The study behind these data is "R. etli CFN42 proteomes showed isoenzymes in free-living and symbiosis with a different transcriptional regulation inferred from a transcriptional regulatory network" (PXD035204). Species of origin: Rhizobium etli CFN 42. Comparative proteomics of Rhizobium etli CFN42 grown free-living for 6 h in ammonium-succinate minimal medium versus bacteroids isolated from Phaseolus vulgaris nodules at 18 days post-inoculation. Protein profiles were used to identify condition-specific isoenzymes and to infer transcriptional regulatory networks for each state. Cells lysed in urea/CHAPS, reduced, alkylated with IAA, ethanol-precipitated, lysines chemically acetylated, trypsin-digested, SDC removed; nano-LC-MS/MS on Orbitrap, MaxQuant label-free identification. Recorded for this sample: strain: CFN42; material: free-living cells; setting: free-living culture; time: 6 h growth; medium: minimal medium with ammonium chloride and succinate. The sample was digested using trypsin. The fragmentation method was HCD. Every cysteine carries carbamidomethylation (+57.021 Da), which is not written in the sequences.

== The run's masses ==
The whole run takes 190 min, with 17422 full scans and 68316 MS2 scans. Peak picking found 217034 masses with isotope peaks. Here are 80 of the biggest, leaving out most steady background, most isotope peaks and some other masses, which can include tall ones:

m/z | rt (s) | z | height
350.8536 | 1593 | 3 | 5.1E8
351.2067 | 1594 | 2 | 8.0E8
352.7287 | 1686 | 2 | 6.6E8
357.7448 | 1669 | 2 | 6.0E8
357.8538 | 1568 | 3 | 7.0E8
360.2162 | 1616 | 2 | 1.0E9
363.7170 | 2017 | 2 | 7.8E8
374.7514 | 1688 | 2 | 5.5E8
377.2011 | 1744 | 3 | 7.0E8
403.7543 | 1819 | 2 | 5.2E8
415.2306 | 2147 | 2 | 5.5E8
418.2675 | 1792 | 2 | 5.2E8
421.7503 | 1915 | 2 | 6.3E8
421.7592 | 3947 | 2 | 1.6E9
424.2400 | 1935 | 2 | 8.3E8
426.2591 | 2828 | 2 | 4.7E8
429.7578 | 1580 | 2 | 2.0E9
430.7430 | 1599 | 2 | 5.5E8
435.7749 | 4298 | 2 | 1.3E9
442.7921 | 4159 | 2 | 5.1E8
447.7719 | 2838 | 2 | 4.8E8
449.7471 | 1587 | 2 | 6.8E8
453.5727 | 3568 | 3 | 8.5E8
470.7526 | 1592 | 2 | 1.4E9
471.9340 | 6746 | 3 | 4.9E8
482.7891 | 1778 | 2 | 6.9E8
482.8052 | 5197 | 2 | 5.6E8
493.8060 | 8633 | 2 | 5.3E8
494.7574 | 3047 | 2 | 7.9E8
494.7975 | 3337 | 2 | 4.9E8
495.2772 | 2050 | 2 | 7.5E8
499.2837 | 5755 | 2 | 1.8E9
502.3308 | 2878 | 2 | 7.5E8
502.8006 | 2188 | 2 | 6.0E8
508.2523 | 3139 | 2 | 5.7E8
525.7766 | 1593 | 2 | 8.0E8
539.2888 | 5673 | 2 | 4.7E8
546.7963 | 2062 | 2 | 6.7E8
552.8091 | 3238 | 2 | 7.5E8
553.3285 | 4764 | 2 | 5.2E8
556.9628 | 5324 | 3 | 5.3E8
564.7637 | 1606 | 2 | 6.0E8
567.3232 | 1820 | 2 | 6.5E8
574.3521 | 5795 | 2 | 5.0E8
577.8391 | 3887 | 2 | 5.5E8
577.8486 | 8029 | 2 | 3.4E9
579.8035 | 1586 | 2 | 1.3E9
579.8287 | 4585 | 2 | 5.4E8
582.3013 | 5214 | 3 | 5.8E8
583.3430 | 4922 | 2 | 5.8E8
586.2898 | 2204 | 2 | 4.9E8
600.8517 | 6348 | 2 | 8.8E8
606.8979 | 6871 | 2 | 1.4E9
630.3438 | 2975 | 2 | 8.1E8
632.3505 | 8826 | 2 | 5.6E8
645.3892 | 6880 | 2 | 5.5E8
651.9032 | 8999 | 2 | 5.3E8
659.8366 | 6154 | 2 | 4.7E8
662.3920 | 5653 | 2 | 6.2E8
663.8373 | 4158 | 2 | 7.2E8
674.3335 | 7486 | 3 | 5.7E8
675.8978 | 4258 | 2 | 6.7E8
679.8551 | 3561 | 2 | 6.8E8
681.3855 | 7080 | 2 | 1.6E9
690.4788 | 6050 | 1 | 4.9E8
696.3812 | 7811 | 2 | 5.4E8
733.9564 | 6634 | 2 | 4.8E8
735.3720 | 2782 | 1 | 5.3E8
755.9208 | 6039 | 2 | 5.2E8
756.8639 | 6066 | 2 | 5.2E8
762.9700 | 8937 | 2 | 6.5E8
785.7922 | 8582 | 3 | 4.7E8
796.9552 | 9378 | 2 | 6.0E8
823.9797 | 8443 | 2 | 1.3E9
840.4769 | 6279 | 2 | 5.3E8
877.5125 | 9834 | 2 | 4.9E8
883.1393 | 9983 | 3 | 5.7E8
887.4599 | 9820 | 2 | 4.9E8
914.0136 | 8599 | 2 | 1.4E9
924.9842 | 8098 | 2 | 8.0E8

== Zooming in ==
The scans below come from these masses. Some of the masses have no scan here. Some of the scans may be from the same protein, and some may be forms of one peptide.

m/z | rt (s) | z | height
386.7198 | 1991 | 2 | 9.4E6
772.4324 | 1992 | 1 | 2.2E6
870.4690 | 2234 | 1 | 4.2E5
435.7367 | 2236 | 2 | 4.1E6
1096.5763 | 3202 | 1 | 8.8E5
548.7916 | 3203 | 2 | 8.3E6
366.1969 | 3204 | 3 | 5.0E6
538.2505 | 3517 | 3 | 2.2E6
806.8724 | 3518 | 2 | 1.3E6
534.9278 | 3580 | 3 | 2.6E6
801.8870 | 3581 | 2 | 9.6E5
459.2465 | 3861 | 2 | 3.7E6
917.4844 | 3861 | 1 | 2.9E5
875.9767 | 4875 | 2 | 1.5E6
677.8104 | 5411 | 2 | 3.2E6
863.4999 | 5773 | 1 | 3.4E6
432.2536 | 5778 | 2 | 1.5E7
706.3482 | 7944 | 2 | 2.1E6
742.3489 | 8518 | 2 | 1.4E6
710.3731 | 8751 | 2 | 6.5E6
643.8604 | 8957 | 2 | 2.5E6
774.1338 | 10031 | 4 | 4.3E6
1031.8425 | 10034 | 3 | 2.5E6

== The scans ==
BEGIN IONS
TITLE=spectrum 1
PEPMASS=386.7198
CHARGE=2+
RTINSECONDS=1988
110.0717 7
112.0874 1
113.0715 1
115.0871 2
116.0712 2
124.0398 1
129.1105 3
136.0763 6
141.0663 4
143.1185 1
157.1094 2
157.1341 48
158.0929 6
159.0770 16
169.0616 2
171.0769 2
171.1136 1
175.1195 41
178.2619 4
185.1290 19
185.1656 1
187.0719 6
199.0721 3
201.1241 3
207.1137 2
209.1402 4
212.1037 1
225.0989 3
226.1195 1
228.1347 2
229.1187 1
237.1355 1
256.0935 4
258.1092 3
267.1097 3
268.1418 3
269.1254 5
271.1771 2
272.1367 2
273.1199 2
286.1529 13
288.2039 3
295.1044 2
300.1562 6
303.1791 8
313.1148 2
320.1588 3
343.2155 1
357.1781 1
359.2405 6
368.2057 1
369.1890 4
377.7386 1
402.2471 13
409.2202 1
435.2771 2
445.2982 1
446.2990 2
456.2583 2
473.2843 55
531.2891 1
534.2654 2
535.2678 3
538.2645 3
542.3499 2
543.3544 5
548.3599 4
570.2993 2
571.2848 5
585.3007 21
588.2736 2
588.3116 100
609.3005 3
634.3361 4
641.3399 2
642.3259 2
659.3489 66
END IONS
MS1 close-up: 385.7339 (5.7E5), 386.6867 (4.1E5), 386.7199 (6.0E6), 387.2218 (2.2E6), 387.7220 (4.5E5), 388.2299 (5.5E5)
Proposed sequence: LADAVQR, very likely
Peak assignments:
- imm(R-NH3), 112.0874
- int(AV-CO), 143.1185
- y1-H2O, 157.1094
- a2, 157.1341
- y1-NH3, 158.0929
- int(AD-CO), 159.0770
- int(AV), 171.1136
- y1, 175.1195
- b2, 185.1290
- int(AD), 187.0719
- int(VQ), 228.1347
- int(ADA), 258.1092
- y2-NH3, 286.1529
- b3, 300.1562
- y2, 303.1791
- int(ADAV), 357.1781
- y3, 402.2471
- y4-NH3, 456.2583
- y4, 473.2843
- y5-H2O, 570.2993
- y5-NH3, 571.2848
- y5, 588.3116
- y6-H2O, 641.3399
- y6-NH3, 642.3259
- y6, 659.3489

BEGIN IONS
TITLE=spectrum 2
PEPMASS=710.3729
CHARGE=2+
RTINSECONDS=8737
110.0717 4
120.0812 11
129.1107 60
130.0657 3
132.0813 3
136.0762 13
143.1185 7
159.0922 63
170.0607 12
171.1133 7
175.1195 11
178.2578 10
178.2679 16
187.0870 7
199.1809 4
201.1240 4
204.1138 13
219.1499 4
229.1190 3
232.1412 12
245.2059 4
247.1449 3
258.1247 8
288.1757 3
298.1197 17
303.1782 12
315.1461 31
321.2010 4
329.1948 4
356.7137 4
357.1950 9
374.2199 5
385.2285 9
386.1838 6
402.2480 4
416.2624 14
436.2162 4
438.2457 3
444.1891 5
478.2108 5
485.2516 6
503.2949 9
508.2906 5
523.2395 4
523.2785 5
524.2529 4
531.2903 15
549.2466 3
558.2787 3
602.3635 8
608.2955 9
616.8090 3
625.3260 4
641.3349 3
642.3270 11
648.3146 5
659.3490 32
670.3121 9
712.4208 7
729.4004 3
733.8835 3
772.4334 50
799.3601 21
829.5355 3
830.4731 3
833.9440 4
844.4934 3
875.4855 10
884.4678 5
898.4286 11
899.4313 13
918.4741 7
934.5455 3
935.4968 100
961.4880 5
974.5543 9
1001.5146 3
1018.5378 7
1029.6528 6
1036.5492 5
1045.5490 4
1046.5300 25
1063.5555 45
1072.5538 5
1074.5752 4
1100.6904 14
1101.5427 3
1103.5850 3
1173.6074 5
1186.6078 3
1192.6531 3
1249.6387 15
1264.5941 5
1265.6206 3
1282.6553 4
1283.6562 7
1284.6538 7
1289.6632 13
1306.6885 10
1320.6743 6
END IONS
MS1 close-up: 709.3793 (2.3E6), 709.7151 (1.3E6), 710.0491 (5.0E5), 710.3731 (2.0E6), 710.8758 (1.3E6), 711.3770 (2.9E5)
Proposed sequence: VAWQYIQDLAGR, near certain
Peak assignments:
- imm(Y), 136.0762
- a2, 143.1185
- imm(W), 159.0922
- b2, 171.1133
- y1, 175.1195
- int(DL-CO), 201.1240
- int(DL), 229.1190
- y2, 232.1412
- int(AW), 258.1247
- y3, 303.1782
- int(WQ), 315.1461
- a3, 329.1948
- b3, 357.1950
- int(AWQ), 386.1838
- y4, 416.2624
- int(WQY), 478.2108
- b4, 485.2516
- y9-H2O++, 523.2785
- y5, 531.2903
- int(AWQY), 549.2466
- y10-NH3++, 616.8090
- y10++, 625.3260
- y6-H2O, 641.3349
- y6-NH3, 642.3270
- b5, 648.3146
- y6, 659.3490
- y7, 772.4334
- y8-NH3, 918.4741
- y8, 935.4968
- y9-H2O, 1045.5490
- y9-NH3, 1046.5300
- y9, 1063.5555
- y10, 1249.6387
- y11, 1320.6743

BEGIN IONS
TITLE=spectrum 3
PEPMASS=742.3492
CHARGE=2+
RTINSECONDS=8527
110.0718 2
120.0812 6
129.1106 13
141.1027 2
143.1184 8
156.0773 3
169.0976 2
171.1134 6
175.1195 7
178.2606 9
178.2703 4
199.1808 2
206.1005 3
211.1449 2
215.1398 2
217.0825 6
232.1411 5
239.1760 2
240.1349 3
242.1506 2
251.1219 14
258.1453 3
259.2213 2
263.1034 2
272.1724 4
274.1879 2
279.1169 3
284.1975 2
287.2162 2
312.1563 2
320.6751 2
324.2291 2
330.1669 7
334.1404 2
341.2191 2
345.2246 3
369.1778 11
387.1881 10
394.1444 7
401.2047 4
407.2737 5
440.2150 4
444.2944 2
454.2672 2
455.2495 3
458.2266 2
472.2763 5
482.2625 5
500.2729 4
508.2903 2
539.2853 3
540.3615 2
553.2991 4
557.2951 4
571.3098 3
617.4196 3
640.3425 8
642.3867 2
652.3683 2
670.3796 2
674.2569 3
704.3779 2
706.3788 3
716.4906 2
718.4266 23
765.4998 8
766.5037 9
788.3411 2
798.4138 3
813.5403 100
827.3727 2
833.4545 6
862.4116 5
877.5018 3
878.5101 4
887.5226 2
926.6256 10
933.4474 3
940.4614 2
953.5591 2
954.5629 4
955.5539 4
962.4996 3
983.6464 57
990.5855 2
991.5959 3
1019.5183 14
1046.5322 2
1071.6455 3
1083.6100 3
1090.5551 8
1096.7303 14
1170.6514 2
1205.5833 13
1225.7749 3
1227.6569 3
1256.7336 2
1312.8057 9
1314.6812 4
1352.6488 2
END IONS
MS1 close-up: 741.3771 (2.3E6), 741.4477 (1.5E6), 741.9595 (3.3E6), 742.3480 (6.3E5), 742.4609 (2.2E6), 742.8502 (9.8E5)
Proposed sequence: MFDAGEDPLYLGR, near certain
Peak assignments:
- imm(F), 120.0812
- y1, 175.1195
- y2, 232.1411
- a2, 251.1219
- b2, 279.1169
- y3, 345.2246
- b3, 394.1444
- y4, 508.2903
- y6, 718.4266
- y7, 833.4545
- y8, 962.4996
- y9, 1019.5183
- y10, 1090.5551
- y11, 1205.5833
- y12, 1352.6488

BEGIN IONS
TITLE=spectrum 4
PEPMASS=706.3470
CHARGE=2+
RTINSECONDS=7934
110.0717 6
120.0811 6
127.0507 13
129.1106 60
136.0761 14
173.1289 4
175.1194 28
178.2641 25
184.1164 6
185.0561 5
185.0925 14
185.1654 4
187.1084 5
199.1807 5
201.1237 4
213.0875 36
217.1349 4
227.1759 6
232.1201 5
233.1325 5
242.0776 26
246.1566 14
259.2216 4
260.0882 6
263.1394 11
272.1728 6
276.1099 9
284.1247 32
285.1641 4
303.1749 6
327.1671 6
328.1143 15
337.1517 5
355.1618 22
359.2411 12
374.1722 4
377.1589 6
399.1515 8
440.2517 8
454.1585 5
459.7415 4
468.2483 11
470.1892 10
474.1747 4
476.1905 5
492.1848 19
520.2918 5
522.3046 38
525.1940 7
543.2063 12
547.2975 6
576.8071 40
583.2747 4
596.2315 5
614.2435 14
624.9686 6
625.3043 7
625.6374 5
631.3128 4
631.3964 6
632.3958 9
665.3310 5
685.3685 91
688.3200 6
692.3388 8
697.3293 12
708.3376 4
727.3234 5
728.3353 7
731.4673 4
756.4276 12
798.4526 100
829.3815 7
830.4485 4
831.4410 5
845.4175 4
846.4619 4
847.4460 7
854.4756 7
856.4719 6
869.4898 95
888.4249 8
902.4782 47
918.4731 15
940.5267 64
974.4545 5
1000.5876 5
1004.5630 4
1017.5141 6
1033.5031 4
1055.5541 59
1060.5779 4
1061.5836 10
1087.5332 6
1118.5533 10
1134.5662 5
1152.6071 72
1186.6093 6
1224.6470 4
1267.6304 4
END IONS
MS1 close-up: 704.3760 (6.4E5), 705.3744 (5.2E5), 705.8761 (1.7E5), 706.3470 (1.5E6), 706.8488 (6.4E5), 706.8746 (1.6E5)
Proposed sequence: GSDPDAALYYLAR, near certain
Peak assignments:
- b2-H2O, 127.0507
- imm(Y), 136.0761
- y1, 175.1194
- int(DP-CO), 185.0925
- int(DP), 213.0875
- b3-H2O, 242.0776
- y2, 246.1566
- b3, 260.0882
- int(PDA), 284.1247
- int(DPD), 328.1143
- int(PDAA), 355.1618
- y3, 359.2411
- int(DPDA), 399.1515
- b5-H2O, 454.1585
- int(PDAAL), 468.2483
- y4, 522.3046
- b6-H2O, 525.1940
- b6, 543.2063
- y10++, 576.8071
- b7-H2O, 596.2315
- b7, 614.2435
- int(PDAALY), 631.3128
- y5, 685.3685
- b8, 727.3234
- y6, 798.4526
- y7, 869.4898
- y8, 940.5267
- y9, 1055.5541
- y10, 1152.6071
- y11, 1267.6304

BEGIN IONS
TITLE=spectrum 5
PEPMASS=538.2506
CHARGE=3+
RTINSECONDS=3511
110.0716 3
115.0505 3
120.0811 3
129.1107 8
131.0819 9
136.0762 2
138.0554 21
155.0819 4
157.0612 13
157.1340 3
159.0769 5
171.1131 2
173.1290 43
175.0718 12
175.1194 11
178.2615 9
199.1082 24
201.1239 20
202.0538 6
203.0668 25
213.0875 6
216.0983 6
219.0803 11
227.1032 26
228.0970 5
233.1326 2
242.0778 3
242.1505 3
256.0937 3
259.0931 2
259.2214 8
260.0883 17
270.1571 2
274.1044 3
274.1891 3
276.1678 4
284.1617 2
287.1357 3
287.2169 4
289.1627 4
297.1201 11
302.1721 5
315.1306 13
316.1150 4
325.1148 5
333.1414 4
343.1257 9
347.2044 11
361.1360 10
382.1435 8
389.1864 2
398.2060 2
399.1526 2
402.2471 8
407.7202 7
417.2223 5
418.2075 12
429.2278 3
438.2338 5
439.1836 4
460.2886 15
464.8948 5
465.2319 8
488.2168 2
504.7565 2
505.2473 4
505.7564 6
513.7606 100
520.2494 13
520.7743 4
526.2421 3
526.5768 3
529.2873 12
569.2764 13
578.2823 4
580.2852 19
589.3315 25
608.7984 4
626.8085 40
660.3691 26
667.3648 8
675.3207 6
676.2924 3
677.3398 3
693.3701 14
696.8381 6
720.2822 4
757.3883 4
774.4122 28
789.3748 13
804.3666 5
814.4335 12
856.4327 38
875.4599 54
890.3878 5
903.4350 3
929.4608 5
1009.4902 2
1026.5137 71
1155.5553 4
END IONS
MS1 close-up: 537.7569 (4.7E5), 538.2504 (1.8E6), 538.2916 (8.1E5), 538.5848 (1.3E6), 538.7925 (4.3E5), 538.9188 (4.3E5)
Proposed sequence: SDGTPEPDFQHQVR, near certain
Peak assignments:
- imm(H), 110.0716
- imm(F), 120.0811
- a2, 175.0718
- y1, 175.1194
- b2, 203.0668
- b3-H2O, 242.0778
- int(DGT-H2O), 256.0937
- b3, 260.0883
- y4++, 270.1571
- int(DGT), 274.1044
- y2, 274.1891
- a4, 333.1414
- b4-H2O, 343.1257
- b4, 361.1360
- y3, 402.2471
- y6++, 407.7202
- int(PEPD), 439.1836
- y7++, 465.2319
- int(PDFQ), 488.2168
- y8-H2O++, 504.7565
- y8-NH3++, 505.2473
- y8++, 513.7606
- y9-H2O++, 569.2764
- y9++, 578.2823
- y10++, 626.8085
- y5, 667.3648
- y12-H2O++, 696.8381
- y6, 814.4335
- y7, 929.4608
- y8-NH3, 1009.4902
- y8, 1026.5137
- y9, 1155.5553

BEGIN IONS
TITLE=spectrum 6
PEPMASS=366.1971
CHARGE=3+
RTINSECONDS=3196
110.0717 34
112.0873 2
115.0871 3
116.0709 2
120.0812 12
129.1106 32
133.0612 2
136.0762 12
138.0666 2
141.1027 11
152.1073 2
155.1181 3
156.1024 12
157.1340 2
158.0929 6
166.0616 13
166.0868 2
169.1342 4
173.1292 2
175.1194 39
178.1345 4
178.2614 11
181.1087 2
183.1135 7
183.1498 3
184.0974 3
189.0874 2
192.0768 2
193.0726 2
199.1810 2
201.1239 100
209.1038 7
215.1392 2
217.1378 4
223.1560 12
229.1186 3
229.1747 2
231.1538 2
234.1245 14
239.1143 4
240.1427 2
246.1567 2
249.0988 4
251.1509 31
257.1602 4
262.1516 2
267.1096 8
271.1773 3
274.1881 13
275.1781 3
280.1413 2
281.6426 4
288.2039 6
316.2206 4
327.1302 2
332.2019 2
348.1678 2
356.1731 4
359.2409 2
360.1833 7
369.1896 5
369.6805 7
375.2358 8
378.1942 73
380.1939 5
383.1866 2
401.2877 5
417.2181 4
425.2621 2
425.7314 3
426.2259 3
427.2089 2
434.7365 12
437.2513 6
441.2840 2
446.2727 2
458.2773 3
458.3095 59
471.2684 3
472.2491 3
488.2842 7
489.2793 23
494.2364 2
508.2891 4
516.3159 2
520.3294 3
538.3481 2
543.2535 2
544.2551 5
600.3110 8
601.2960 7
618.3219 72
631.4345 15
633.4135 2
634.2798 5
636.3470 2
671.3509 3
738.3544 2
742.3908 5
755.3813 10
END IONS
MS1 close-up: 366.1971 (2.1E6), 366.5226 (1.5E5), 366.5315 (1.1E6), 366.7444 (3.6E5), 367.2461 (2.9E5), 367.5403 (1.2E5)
Proposed sequence: DILHENTVR, near certain
Peak assignments:
- imm(H), 110.0717
- imm(R-NH3), 112.0873
- y1-NH3, 158.0929
- y1, 175.1194
- a2, 201.1239
- int(LH-CO), 223.1560
- b2, 229.1186
- int(HE-CO), 239.1143
- int(HE-H2O), 249.0988
- int(LH), 251.1509
- y2-NH3, 257.1602
- int(HE), 267.1096
- y2, 274.1881
- y6-H2O++, 369.1896
- y6-NH3++, 369.6805
- y3, 375.2358
- y6++, 378.1942
- int(LHE), 380.1939
- y7-H2O++, 425.7314
- y7-NH3++, 426.2259
- y7++, 434.7365
- y4-H2O, 471.2684
- y4-NH3, 472.2491
- y4, 489.2793
- int(LHEN), 494.2364
- y5-H2O, 600.3110
- y5-NH3, 601.2960
- y5, 618.3219
- y6-NH3, 738.3544
- y6, 755.3813

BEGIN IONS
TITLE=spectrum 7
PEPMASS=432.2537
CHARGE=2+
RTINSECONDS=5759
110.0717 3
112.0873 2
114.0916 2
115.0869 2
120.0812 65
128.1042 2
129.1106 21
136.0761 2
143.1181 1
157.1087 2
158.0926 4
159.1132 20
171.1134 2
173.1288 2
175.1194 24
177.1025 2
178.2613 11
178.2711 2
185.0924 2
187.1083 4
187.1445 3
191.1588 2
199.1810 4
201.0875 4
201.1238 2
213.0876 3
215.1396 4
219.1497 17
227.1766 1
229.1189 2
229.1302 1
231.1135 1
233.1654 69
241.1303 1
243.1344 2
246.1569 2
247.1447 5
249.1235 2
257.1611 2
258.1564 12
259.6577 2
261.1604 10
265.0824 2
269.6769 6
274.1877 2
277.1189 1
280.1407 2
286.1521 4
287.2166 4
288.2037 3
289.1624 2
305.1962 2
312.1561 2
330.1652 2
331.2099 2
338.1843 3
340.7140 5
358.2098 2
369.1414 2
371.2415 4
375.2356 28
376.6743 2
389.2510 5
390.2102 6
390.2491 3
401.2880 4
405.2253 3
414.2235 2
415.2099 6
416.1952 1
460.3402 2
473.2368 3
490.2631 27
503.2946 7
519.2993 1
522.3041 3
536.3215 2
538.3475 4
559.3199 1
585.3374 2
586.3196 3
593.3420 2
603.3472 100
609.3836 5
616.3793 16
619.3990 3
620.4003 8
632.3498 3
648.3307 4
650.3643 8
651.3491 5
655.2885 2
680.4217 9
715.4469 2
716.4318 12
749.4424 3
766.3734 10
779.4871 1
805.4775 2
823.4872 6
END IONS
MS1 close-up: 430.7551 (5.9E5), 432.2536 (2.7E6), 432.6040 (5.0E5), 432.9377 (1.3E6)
Proposed sequence: FIIDTVR, near certain
Peak assignments:
- imm(R-NH3), 112.0873
- imm(F), 120.0812
- y1-H2O, 157.1087
- y1-NH3, 158.0926
- int(TV-CO), 173.1288
- y1, 175.1194
- int(II-CO), 199.1810
- int(TV), 201.1238
- int(II), 227.1766
- int(ID), 229.1189
- a2, 233.1654
- y2-NH3, 257.1611
- b2, 261.1604
- y2, 274.1877
- int(IDT-H2O), 312.1561
- int(IDT), 330.1652
- y3-NH3, 358.2098
- y3, 375.2356
- y4-NH3, 473.2368
- y4, 490.2631
- y5-H2O, 585.3374
- y5-NH3, 586.3196
- y5, 603.3472
- y6, 716.4318

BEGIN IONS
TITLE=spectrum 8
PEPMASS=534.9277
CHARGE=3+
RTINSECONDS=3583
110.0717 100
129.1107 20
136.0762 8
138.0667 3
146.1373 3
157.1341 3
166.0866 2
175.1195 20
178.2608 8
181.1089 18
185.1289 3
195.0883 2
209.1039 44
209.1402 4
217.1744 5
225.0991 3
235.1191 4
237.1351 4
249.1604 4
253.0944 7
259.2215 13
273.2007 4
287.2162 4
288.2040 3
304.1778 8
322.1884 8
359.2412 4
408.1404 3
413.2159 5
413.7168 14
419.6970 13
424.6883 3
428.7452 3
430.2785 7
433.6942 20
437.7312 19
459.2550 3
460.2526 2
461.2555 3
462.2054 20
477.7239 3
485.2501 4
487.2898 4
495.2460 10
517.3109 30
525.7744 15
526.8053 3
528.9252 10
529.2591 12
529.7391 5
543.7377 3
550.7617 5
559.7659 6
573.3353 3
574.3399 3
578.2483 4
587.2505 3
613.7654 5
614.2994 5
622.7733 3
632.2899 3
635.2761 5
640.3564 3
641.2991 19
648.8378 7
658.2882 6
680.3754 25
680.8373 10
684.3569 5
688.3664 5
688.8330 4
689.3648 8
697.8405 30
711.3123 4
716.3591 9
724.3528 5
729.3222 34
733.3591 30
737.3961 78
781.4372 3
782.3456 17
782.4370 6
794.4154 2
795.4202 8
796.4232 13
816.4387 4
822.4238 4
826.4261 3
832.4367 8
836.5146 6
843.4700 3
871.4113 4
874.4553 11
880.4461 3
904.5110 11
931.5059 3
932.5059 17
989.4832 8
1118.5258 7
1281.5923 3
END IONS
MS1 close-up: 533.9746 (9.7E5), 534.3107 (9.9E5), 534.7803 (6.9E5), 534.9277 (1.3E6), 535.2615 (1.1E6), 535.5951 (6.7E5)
Proposed sequence: HALYEDHGYSAAIR, near certain
Peak assignments:
- imm(H), 110.0717
- imm(Y), 136.0762
- int(AL-CO), 157.1341
- y1, 175.1195
- a2, 181.1089
- int(AL), 185.1289
- int(HG), 195.0883
- b2, 209.1039
- int(DH-CO), 225.0991
- int(DH), 253.0944
- y2, 288.2040
- b3-H2O, 304.1778
- b3, 322.1884
- y3, 359.2412
- int(YED), 408.1404
- b7-H2O++, 424.6883
- y4, 430.2785
- b7++, 433.6942
- y8++, 437.7312
- b8++, 462.2054
- b4, 485.2501
- y9++, 495.2460
- y5, 517.3109
- prec-H2O+++, 528.9252
- prec-H2O+++ isotope, 529.2591
- b9++, 543.7377
- y10-H2O++, 550.7617
- y10++, 559.7659
- b10-H2O++, 578.2483
- b10++, 587.2505
- b11-H2O++, 613.7654
- b5, 614.2994
- b11++, 622.7733
- y11-H2O++, 632.2899
- y11++, 641.2991
- b12++, 658.2882
- y6, 680.3754
- y12-H2O++, 688.8330
- y12++, 697.8405
- b6-H2O, 711.3123
- y13-H2O++, 724.3528
- b6, 729.3222
- y13++, 733.3591
- y7, 737.3961
- y8, 874.4553
- y9, 989.4832
- y10, 1118.5258
- y11, 1281.5923

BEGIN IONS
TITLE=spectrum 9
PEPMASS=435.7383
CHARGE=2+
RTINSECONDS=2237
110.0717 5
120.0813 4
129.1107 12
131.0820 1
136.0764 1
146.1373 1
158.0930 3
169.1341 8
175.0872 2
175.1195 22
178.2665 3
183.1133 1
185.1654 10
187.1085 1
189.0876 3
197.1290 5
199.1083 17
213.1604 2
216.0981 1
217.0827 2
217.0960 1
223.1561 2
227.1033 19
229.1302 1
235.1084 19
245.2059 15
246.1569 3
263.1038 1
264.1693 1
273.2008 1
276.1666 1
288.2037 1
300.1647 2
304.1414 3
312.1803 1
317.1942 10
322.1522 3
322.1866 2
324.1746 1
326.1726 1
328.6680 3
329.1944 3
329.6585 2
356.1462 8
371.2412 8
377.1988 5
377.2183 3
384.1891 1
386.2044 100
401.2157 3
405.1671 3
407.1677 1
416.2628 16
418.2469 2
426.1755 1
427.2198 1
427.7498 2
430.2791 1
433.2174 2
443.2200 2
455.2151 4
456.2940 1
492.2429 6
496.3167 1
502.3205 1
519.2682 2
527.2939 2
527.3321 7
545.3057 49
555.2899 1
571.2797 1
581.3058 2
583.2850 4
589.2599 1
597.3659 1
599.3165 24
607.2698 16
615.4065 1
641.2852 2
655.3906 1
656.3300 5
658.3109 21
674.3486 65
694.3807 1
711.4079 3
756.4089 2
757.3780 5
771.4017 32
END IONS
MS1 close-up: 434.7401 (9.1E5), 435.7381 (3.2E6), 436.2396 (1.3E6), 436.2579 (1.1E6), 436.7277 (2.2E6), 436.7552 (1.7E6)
Proposed sequence: VPEEVAAR, near certain
Peak assignments:
- y1-NH3, 158.0930
- a2, 169.1341
- y1, 175.1195
- b2, 197.1290
- int(PE-CO), 199.1083
- int(PE), 227.1033
- y2-NH3, 229.1302
- y2, 246.1569
- y3-NH3, 300.1647
- y3, 317.1942
- b3, 326.1726
- int(PEE), 356.1462
- y7-H2O++, 377.1988
- y7++, 386.2044
- y4, 416.2628
- a4, 427.2198
- b4, 455.2151
- y5-H2O, 527.2939
- y5, 545.3057
- y6, 674.3486
- y7, 771.4017

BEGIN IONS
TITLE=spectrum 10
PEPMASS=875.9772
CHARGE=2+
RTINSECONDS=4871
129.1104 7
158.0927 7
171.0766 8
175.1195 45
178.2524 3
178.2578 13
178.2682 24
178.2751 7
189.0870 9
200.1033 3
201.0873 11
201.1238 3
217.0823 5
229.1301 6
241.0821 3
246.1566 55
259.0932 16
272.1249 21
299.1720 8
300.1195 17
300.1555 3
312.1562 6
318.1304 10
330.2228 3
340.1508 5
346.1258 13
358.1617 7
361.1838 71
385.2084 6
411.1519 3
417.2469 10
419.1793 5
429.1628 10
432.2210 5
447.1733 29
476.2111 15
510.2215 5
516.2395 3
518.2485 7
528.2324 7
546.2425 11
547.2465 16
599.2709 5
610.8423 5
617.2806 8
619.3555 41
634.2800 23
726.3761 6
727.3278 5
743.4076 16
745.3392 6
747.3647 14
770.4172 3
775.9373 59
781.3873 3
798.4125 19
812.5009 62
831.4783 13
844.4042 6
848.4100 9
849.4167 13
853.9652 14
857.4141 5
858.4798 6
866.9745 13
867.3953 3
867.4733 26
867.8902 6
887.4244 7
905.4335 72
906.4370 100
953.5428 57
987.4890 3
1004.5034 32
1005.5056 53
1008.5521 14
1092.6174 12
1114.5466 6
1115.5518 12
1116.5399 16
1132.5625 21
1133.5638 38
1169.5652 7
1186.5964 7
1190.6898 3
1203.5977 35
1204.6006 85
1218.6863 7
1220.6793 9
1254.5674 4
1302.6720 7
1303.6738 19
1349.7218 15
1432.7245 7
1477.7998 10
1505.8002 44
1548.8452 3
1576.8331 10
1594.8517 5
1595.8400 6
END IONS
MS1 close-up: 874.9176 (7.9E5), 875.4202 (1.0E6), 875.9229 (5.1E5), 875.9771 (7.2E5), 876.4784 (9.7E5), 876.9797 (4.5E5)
Proposed sequence: AEAIEQRPLPLTGEAR, near certain
Peak assignments:
- y1-NH3, 158.0927
- y1, 175.1195
- b2, 201.0873
- y2-NH3, 229.1301
- y2, 246.1566
- b3, 272.1249
- b4, 385.2084
- y4, 432.2210
- y5-NH3, 516.2395
- y11-NH3++, 610.8423
- y11++, 619.3555
- y7-NH3, 726.3761
- y7, 743.4076
- a7, 770.4172
- y14++, 775.9373
- b7-NH3, 781.3873
- b7, 798.4125
- prec-H2O++, 866.9745
- prec-H2O++ isotope, 867.4733
- y9, 953.5428
- b9, 1008.5521
- y10-NH3, 1092.6174
- a11, 1190.6898
- b11, 1218.6863
- y11-NH3, 1220.6793
- y12-NH3, 1349.7218
- a14, 1477.7998
- b14, 1505.8002
- a15, 1548.8452
- b15, 1576.8331

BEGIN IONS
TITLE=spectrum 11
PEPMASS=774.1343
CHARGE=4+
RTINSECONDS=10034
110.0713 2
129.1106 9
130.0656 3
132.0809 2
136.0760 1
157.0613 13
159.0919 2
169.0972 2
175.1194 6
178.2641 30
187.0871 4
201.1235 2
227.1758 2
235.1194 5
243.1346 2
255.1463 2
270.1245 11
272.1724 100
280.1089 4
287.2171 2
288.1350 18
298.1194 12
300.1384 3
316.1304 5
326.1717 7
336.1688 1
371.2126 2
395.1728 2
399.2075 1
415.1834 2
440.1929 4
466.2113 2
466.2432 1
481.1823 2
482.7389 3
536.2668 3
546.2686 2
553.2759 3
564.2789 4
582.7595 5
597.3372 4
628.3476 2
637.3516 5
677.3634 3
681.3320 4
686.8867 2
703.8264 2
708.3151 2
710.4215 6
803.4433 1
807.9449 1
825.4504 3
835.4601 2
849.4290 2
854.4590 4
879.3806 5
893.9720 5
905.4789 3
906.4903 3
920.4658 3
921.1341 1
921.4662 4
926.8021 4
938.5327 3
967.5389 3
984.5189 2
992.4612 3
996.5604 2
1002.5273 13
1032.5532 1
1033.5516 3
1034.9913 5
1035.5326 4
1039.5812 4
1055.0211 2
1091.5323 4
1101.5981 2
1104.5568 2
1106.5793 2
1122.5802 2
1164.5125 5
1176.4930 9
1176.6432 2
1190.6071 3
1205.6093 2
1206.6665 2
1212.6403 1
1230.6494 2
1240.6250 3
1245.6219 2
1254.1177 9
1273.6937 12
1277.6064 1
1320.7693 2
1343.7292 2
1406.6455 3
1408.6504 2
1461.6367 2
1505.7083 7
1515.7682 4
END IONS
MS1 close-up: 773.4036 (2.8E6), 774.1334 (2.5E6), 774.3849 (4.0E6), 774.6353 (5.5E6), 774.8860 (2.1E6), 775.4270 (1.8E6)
Proposed sequence: EWPAMVHGDNGLGDIEVPHTIDLPLDPR, near certain
Peak assignments:
- imm(H), 110.0713
- imm(W), 159.0919
- int(PA), 169.0972
- y1, 175.1194
- int(PH), 235.1194
- int(IE), 243.1346
- y2-NH3, 255.1463
- y2, 272.1724
- a2, 288.1350
- b2-H2O, 298.1194
- int(PAM), 300.1384
- b2, 316.1304
- int(EVP), 326.1717
- int(PHT), 336.1688
- b3-H2O, 395.1728
- int(PAMV), 399.2075
- int(GDIE), 415.1834
- b4-H2O, 466.2113
- int(PAMVH), 536.2668
- int(PHTID), 564.2789
- y5, 597.3372
- y11-H2O++, 628.3476
- y11++, 637.3516
- int(PHTIDL), 677.3634
- y12++, 686.8867
- y6, 710.4215
- y14++, 807.9449
- y7, 825.4504
- y16++, 893.9720
- y26+++, 926.8021
- y8, 938.5327
- y9, 1039.5812
- b11-H2O, 1176.4930
- y10, 1176.6432
- y22++, 1190.6071
- y11, 1273.6937
- b14-H2O, 1461.6367

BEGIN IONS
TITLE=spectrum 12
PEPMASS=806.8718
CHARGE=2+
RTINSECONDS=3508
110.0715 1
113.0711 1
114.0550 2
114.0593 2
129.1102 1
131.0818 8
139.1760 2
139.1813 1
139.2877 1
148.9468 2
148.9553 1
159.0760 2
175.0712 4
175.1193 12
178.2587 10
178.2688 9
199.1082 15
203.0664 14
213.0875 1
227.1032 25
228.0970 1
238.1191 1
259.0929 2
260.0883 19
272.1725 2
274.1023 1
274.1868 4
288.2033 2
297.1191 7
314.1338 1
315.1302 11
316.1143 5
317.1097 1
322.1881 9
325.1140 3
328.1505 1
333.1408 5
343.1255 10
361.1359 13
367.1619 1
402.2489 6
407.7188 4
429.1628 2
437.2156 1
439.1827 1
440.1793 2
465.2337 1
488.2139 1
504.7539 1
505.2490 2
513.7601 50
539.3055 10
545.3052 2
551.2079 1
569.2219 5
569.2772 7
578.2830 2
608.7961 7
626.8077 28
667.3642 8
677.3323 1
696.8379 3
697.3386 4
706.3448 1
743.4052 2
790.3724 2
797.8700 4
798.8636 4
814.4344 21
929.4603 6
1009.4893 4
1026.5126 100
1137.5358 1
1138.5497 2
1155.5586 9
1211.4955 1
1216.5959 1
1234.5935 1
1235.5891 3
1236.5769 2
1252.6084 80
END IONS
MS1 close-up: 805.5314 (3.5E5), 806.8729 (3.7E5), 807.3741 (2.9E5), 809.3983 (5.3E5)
The same neutral mass as scan 5, at another charge and at about the same time. Recurring here: that scan's y6, y7, y7++, y8, y8++, y9, y9++ and y10++.
Proposed sequence: SDGTPEPDFQHQVR, near certain
Peak assignments:
- imm(H), 110.0715
- int(GT-CO), 131.0818
- int(GT), 159.0760
- a2, 175.0712
- y1, 175.1193
- int(TP), 199.1082
- b2, 203.0664
- int(PD), 213.0875
- int(PE), 227.1032
- b3, 260.0883
- int(DGT), 274.1023
- y2, 274.1868
- int(TPE), 328.1505
- a4, 333.1408
- b4-H2O, 343.1255
- b4, 361.1359
- y3, 402.2489
- int(PEPD), 439.1827
- b5-H2O, 440.1793
- y7++, 465.2337
- int(PDFQ), 488.2139
- y8-H2O++, 504.7539
- y8-NH3++, 505.2490
- y8++, 513.7601
- y4, 539.3055
- b6-H2O, 569.2219
- y9-H2O++, 569.2772
- y9++, 578.2830
- y10++, 626.8077
- y5, 667.3642
- y11++, 677.3323
- y12-H2O++, 696.8379
- y12-H2O++ isotope, 697.3386
- prec-H2O++, 797.8700
- y6, 814.4344
- y7, 929.4603
- y8-NH3, 1009.4893
- y8, 1026.5126
- y9-H2O, 1137.5358
- y9, 1155.5586
- b11, 1211.4955
- y10-H2O, 1234.5935
- y10-NH3, 1235.5891
- y10, 1252.6084

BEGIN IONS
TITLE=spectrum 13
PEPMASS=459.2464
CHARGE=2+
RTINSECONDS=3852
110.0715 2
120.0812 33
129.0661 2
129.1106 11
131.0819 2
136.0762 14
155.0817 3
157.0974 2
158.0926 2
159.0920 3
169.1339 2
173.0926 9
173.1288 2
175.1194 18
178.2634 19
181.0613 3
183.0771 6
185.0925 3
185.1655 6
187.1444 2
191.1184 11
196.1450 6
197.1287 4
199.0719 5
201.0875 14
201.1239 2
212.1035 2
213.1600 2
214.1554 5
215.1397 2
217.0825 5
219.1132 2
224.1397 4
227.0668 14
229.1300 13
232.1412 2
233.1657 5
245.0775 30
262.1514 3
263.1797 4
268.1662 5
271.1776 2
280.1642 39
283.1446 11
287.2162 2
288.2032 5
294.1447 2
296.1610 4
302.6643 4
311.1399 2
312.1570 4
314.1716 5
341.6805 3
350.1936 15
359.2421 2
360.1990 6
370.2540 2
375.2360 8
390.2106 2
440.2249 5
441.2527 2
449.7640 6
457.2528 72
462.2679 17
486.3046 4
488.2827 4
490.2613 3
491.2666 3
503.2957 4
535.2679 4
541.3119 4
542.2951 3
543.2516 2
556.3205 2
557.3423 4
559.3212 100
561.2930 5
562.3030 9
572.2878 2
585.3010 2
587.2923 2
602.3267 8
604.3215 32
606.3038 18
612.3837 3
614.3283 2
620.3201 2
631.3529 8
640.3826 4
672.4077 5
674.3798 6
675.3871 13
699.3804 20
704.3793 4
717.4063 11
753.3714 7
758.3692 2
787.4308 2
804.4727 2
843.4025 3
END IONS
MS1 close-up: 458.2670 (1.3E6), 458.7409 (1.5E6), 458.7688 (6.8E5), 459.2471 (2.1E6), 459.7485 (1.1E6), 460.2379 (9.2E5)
Proposed sequence: EAIFPANR, near certain
Peak assignments:
- imm(F), 120.0812
- y1-NH3, 158.0926
- a2, 173.0926
- y1, 175.1194
- b2-H2O, 183.0771
- b2, 201.0875
- y4++, 229.1300
- b3-H2O, 296.1610
- y5++, 302.6643
- b3, 314.1716
- y3, 360.1990
- y4-NH3, 440.2249
- y4, 457.2528
- y5-NH3, 587.2923
- y5, 604.3215
- y6, 717.4063
Likely interfering peptide: EDIPSSLR/2 at m/z 458.74, with b2 245.0775, y2 288.2032, y3 375.2360, y4 462.2679, y5 559.3212, y6 672.4077, y7 787.4308

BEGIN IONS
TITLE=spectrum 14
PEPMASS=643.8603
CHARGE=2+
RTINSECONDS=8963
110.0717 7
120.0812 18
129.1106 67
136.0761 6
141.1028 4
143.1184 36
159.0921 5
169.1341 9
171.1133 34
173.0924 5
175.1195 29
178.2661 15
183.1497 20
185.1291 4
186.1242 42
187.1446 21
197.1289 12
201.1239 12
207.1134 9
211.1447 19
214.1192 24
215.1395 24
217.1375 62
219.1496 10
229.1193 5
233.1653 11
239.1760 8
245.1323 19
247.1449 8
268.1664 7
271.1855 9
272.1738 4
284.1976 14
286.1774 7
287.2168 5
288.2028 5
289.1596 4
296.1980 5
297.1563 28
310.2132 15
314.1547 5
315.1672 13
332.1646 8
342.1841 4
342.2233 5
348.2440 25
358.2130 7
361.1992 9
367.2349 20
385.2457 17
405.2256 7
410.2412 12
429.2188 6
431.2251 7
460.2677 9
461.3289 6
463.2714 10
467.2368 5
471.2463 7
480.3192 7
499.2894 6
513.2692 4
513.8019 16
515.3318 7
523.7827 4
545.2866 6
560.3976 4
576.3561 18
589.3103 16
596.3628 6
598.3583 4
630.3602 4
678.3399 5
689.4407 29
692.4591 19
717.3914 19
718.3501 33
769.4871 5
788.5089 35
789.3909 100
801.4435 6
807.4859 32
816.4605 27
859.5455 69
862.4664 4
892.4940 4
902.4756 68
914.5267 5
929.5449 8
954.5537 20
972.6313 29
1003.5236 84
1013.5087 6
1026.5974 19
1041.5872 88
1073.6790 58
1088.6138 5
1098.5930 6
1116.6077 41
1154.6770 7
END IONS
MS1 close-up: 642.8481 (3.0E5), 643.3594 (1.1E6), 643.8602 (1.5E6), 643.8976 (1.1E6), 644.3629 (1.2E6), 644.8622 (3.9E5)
Proposed sequence: AVLTLAEEVWR, near certain
Peak assignments:
- a2, 143.1184
- imm(W), 159.0921
- b2, 171.1133
- y1, 175.1195
- int(TLA-H2O), 268.1664
- b3, 284.1976
- int(TLA), 286.1774
- y2, 361.1992
- b4-H2O, 367.2349
- b4, 385.2457
- y3, 460.2677
- b5-H2O, 480.3192
- y4, 589.3103
- y5, 718.3501
- y6, 789.3909
- y7, 902.4756
- y8, 1003.5236
- y9-H2O, 1098.5930
- y9, 1116.6077

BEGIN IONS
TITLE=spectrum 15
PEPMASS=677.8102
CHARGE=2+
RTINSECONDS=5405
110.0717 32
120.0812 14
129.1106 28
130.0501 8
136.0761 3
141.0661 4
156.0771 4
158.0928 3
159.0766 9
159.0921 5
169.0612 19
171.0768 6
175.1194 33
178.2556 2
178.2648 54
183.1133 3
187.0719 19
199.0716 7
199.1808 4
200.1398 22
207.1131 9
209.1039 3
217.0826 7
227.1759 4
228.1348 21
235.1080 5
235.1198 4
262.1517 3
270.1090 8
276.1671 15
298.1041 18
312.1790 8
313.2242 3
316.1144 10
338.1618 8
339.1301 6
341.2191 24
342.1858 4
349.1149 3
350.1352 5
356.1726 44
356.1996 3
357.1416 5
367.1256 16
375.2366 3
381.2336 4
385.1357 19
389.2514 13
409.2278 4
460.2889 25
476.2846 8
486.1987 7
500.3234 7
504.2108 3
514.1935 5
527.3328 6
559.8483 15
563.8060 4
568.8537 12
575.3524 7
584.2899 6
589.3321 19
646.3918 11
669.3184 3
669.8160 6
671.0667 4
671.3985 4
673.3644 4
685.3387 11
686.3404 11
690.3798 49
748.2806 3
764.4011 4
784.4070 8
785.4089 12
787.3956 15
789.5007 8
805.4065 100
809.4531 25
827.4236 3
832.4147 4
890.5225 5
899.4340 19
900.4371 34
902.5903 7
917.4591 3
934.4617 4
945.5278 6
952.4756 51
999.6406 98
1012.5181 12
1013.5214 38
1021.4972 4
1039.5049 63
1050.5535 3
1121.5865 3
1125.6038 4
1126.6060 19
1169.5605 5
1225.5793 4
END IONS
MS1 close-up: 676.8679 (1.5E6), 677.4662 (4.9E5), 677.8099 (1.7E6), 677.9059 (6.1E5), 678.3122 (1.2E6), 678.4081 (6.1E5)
Proposed sequence: EGESFDTEALTR, near certain
Peak assignments:
- imm(F), 120.0812
- y1-NH3, 158.0928
- a2, 159.0766
- b2-H2O, 169.0612
- y1, 175.1194
- b2, 187.0719
- y2, 276.1671
- b3-H2O, 298.1041
- b3, 316.1144
- int(SFD), 350.1352
- b4-H2O, 385.1357
- y3, 389.2514
- y4, 460.2889
- y5, 589.3321
- y6, 690.3798
- b7-H2O, 748.2806
- y7-H2O, 787.3956
- y7, 805.4065
- y8-H2O, 934.4617
- y8, 952.4756
- y9-H2O, 1021.4972
- y9, 1039.5049
- y11, 1225.5793

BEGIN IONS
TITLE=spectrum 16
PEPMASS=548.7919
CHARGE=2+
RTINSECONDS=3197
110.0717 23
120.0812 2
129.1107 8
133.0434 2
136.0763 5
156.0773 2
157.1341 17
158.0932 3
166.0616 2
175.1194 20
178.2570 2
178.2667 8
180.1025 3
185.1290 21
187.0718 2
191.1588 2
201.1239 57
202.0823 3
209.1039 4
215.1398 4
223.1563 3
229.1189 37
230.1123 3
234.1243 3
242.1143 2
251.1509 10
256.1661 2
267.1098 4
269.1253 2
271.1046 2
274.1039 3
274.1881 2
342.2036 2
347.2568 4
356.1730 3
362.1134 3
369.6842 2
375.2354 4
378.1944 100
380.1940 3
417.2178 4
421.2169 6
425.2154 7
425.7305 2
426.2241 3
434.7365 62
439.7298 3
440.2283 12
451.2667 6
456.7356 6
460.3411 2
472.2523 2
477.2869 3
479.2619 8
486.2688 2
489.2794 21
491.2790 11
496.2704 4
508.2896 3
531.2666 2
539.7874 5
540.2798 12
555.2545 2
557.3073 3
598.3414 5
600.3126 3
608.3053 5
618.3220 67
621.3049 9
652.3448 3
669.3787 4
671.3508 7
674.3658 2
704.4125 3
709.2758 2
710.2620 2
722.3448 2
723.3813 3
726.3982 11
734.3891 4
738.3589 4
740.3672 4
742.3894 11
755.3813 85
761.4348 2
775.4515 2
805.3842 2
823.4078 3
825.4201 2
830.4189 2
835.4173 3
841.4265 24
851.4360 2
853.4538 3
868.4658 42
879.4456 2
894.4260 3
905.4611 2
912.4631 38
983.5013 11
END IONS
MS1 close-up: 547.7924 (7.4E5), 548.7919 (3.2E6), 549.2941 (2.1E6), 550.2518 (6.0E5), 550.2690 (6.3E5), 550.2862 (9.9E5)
Same neutral mass as scan 6, at another charge and at about the same time. The peaks in common include that scan's y1, y2, y3, y4, y5, y6, y6++ and y7++.
Proposed sequence: DILHENTVR, near certain
Peak assignments:
- imm(H), 110.0717
- y1-NH3, 158.0932
- y1, 175.1194
- a2, 201.1239
- int(LH-CO), 223.1563
- b2, 229.1189
- int(LH), 251.1509
- int(HE), 267.1098
- y2, 274.1881
- b3, 342.2036
- y6-NH3++, 369.6842
- y3, 375.2354
- y6++, 378.1944
- int(LHE), 380.1940
- y7-H2O++, 425.7305
- y7-NH3++, 426.2241
- y7++, 434.7365
- a4, 451.2667
- y4-NH3, 472.2523
- b4, 479.2619
- y4, 489.2794
- y8++, 491.2790
- prec-H2O++, 539.7874
- prec-NH3++, 540.2798
- y5-H2O, 600.3126
- b5, 608.3053
- y5, 618.3220
- b6, 722.3448
- y6-NH3, 738.3589
- y6, 755.3813
- b7-H2O, 805.3842
- y7-NH3, 851.4360
- y7, 868.4658

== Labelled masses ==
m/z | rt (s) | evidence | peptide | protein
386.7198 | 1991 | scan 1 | LADAVQR | Hypothetical conserved protein (Q2K963)
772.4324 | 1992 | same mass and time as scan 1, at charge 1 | LADAVQR | Hypothetical conserved protein (Q2K963)
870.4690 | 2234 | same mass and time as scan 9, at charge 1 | VPEEVAAR | Replication-associated recombination protein A (Q2K9I3)
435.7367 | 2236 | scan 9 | VPEEVAAR | Replication-associated recombination protein A (Q2K9I3)
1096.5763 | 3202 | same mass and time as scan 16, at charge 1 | DILHENTVR | Hypothetical conserved protein (Q2K963)
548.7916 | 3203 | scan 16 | DILHENTVR | Hypothetical conserved protein (Q2K963)
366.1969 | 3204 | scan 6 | DILHENTVR | Hypothetical conserved protein (Q2K963)
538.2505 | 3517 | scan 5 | SDGTPEPDFQHQVR | Probable translation initiation inhibitor protein (Q2KCL8)
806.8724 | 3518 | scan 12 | SDGTPEPDFQHQVR | Probable translation initiation inhibitor protein (Q2KCL8)
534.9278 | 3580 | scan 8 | HALYEDHGYSAAIR | Probable translation initiation inhibitor protein (Q2KCL8)
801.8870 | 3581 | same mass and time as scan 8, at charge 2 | HALYEDHGYSAAIR | Probable translation initiation inhibitor protein (Q2KCL8)
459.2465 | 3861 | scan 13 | EAIFPANR | Probable translation initiation inhibitor protein (Q2KCL8)
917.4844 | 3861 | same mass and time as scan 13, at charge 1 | EAIFPANR | Probable translation initiation inhibitor protein (Q2KCL8)
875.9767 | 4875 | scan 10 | AEAIEQRPLPLTGEAR | Replication-associated recombination protein A (Q2K9I3)
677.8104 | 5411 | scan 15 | EGESFDTEALTR | Replication-associated recombination protein A (Q2K9I3)
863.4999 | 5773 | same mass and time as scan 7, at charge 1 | FIIDTVR | iunH2
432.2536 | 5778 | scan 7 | FIIDTVR | iunH2
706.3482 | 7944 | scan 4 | GSDPDAALYYLAR | Replication-associated recombination protein A (Q2K9I3)
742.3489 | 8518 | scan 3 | MFDAGEDPLYLGR | Replication-associated recombination protein A (Q2K9I3)
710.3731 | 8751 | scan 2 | VAWQYIQDLAGR | Hypothetical conserved protein (Q2K963)
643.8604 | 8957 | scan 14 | AVLTLAEEVWR | Replication-associated recombination protein A (Q2K9I3)
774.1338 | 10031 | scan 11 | EWPAMVHGDNGLGDIEVPHTIDLPLDPR | iunH2
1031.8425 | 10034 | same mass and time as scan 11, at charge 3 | EWPAMVHGDNGLGDIEVPHTIDLPLDPR | iunH2

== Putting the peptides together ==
- Scans 1, 2, 6 and 16: 3 peptides of Hypothetical conserved protein (RHE_CH01830, Q2K963). These scans cover residues 16-22, 70-78 and 271-282 of its 290 residues.
- Scans 3, 4, 9, 10, 14 and 15: 6 peptides of Replication-associated recombination protein A (RHE_CH01708, Q2K9I3). These scans cover residues 10-17, 181-196, 209-219, 223-234 and 263-288 of its 438 residues.
- Scans 5, 8, 12 and 13: 3 peptides of Probable translation initiation inhibitor protein (RHE_CH00602, Q2KCL8). These scans cover residues 5-26 and 41-54 of its 130 residues.
- Scans 7 and 11: 2 peptides of Inosine-uridine preferring nucleoside hydrolase protein (iunH2, Q2K7C4). These scans cover residues 62-89 and 94-100 of its 301 residues.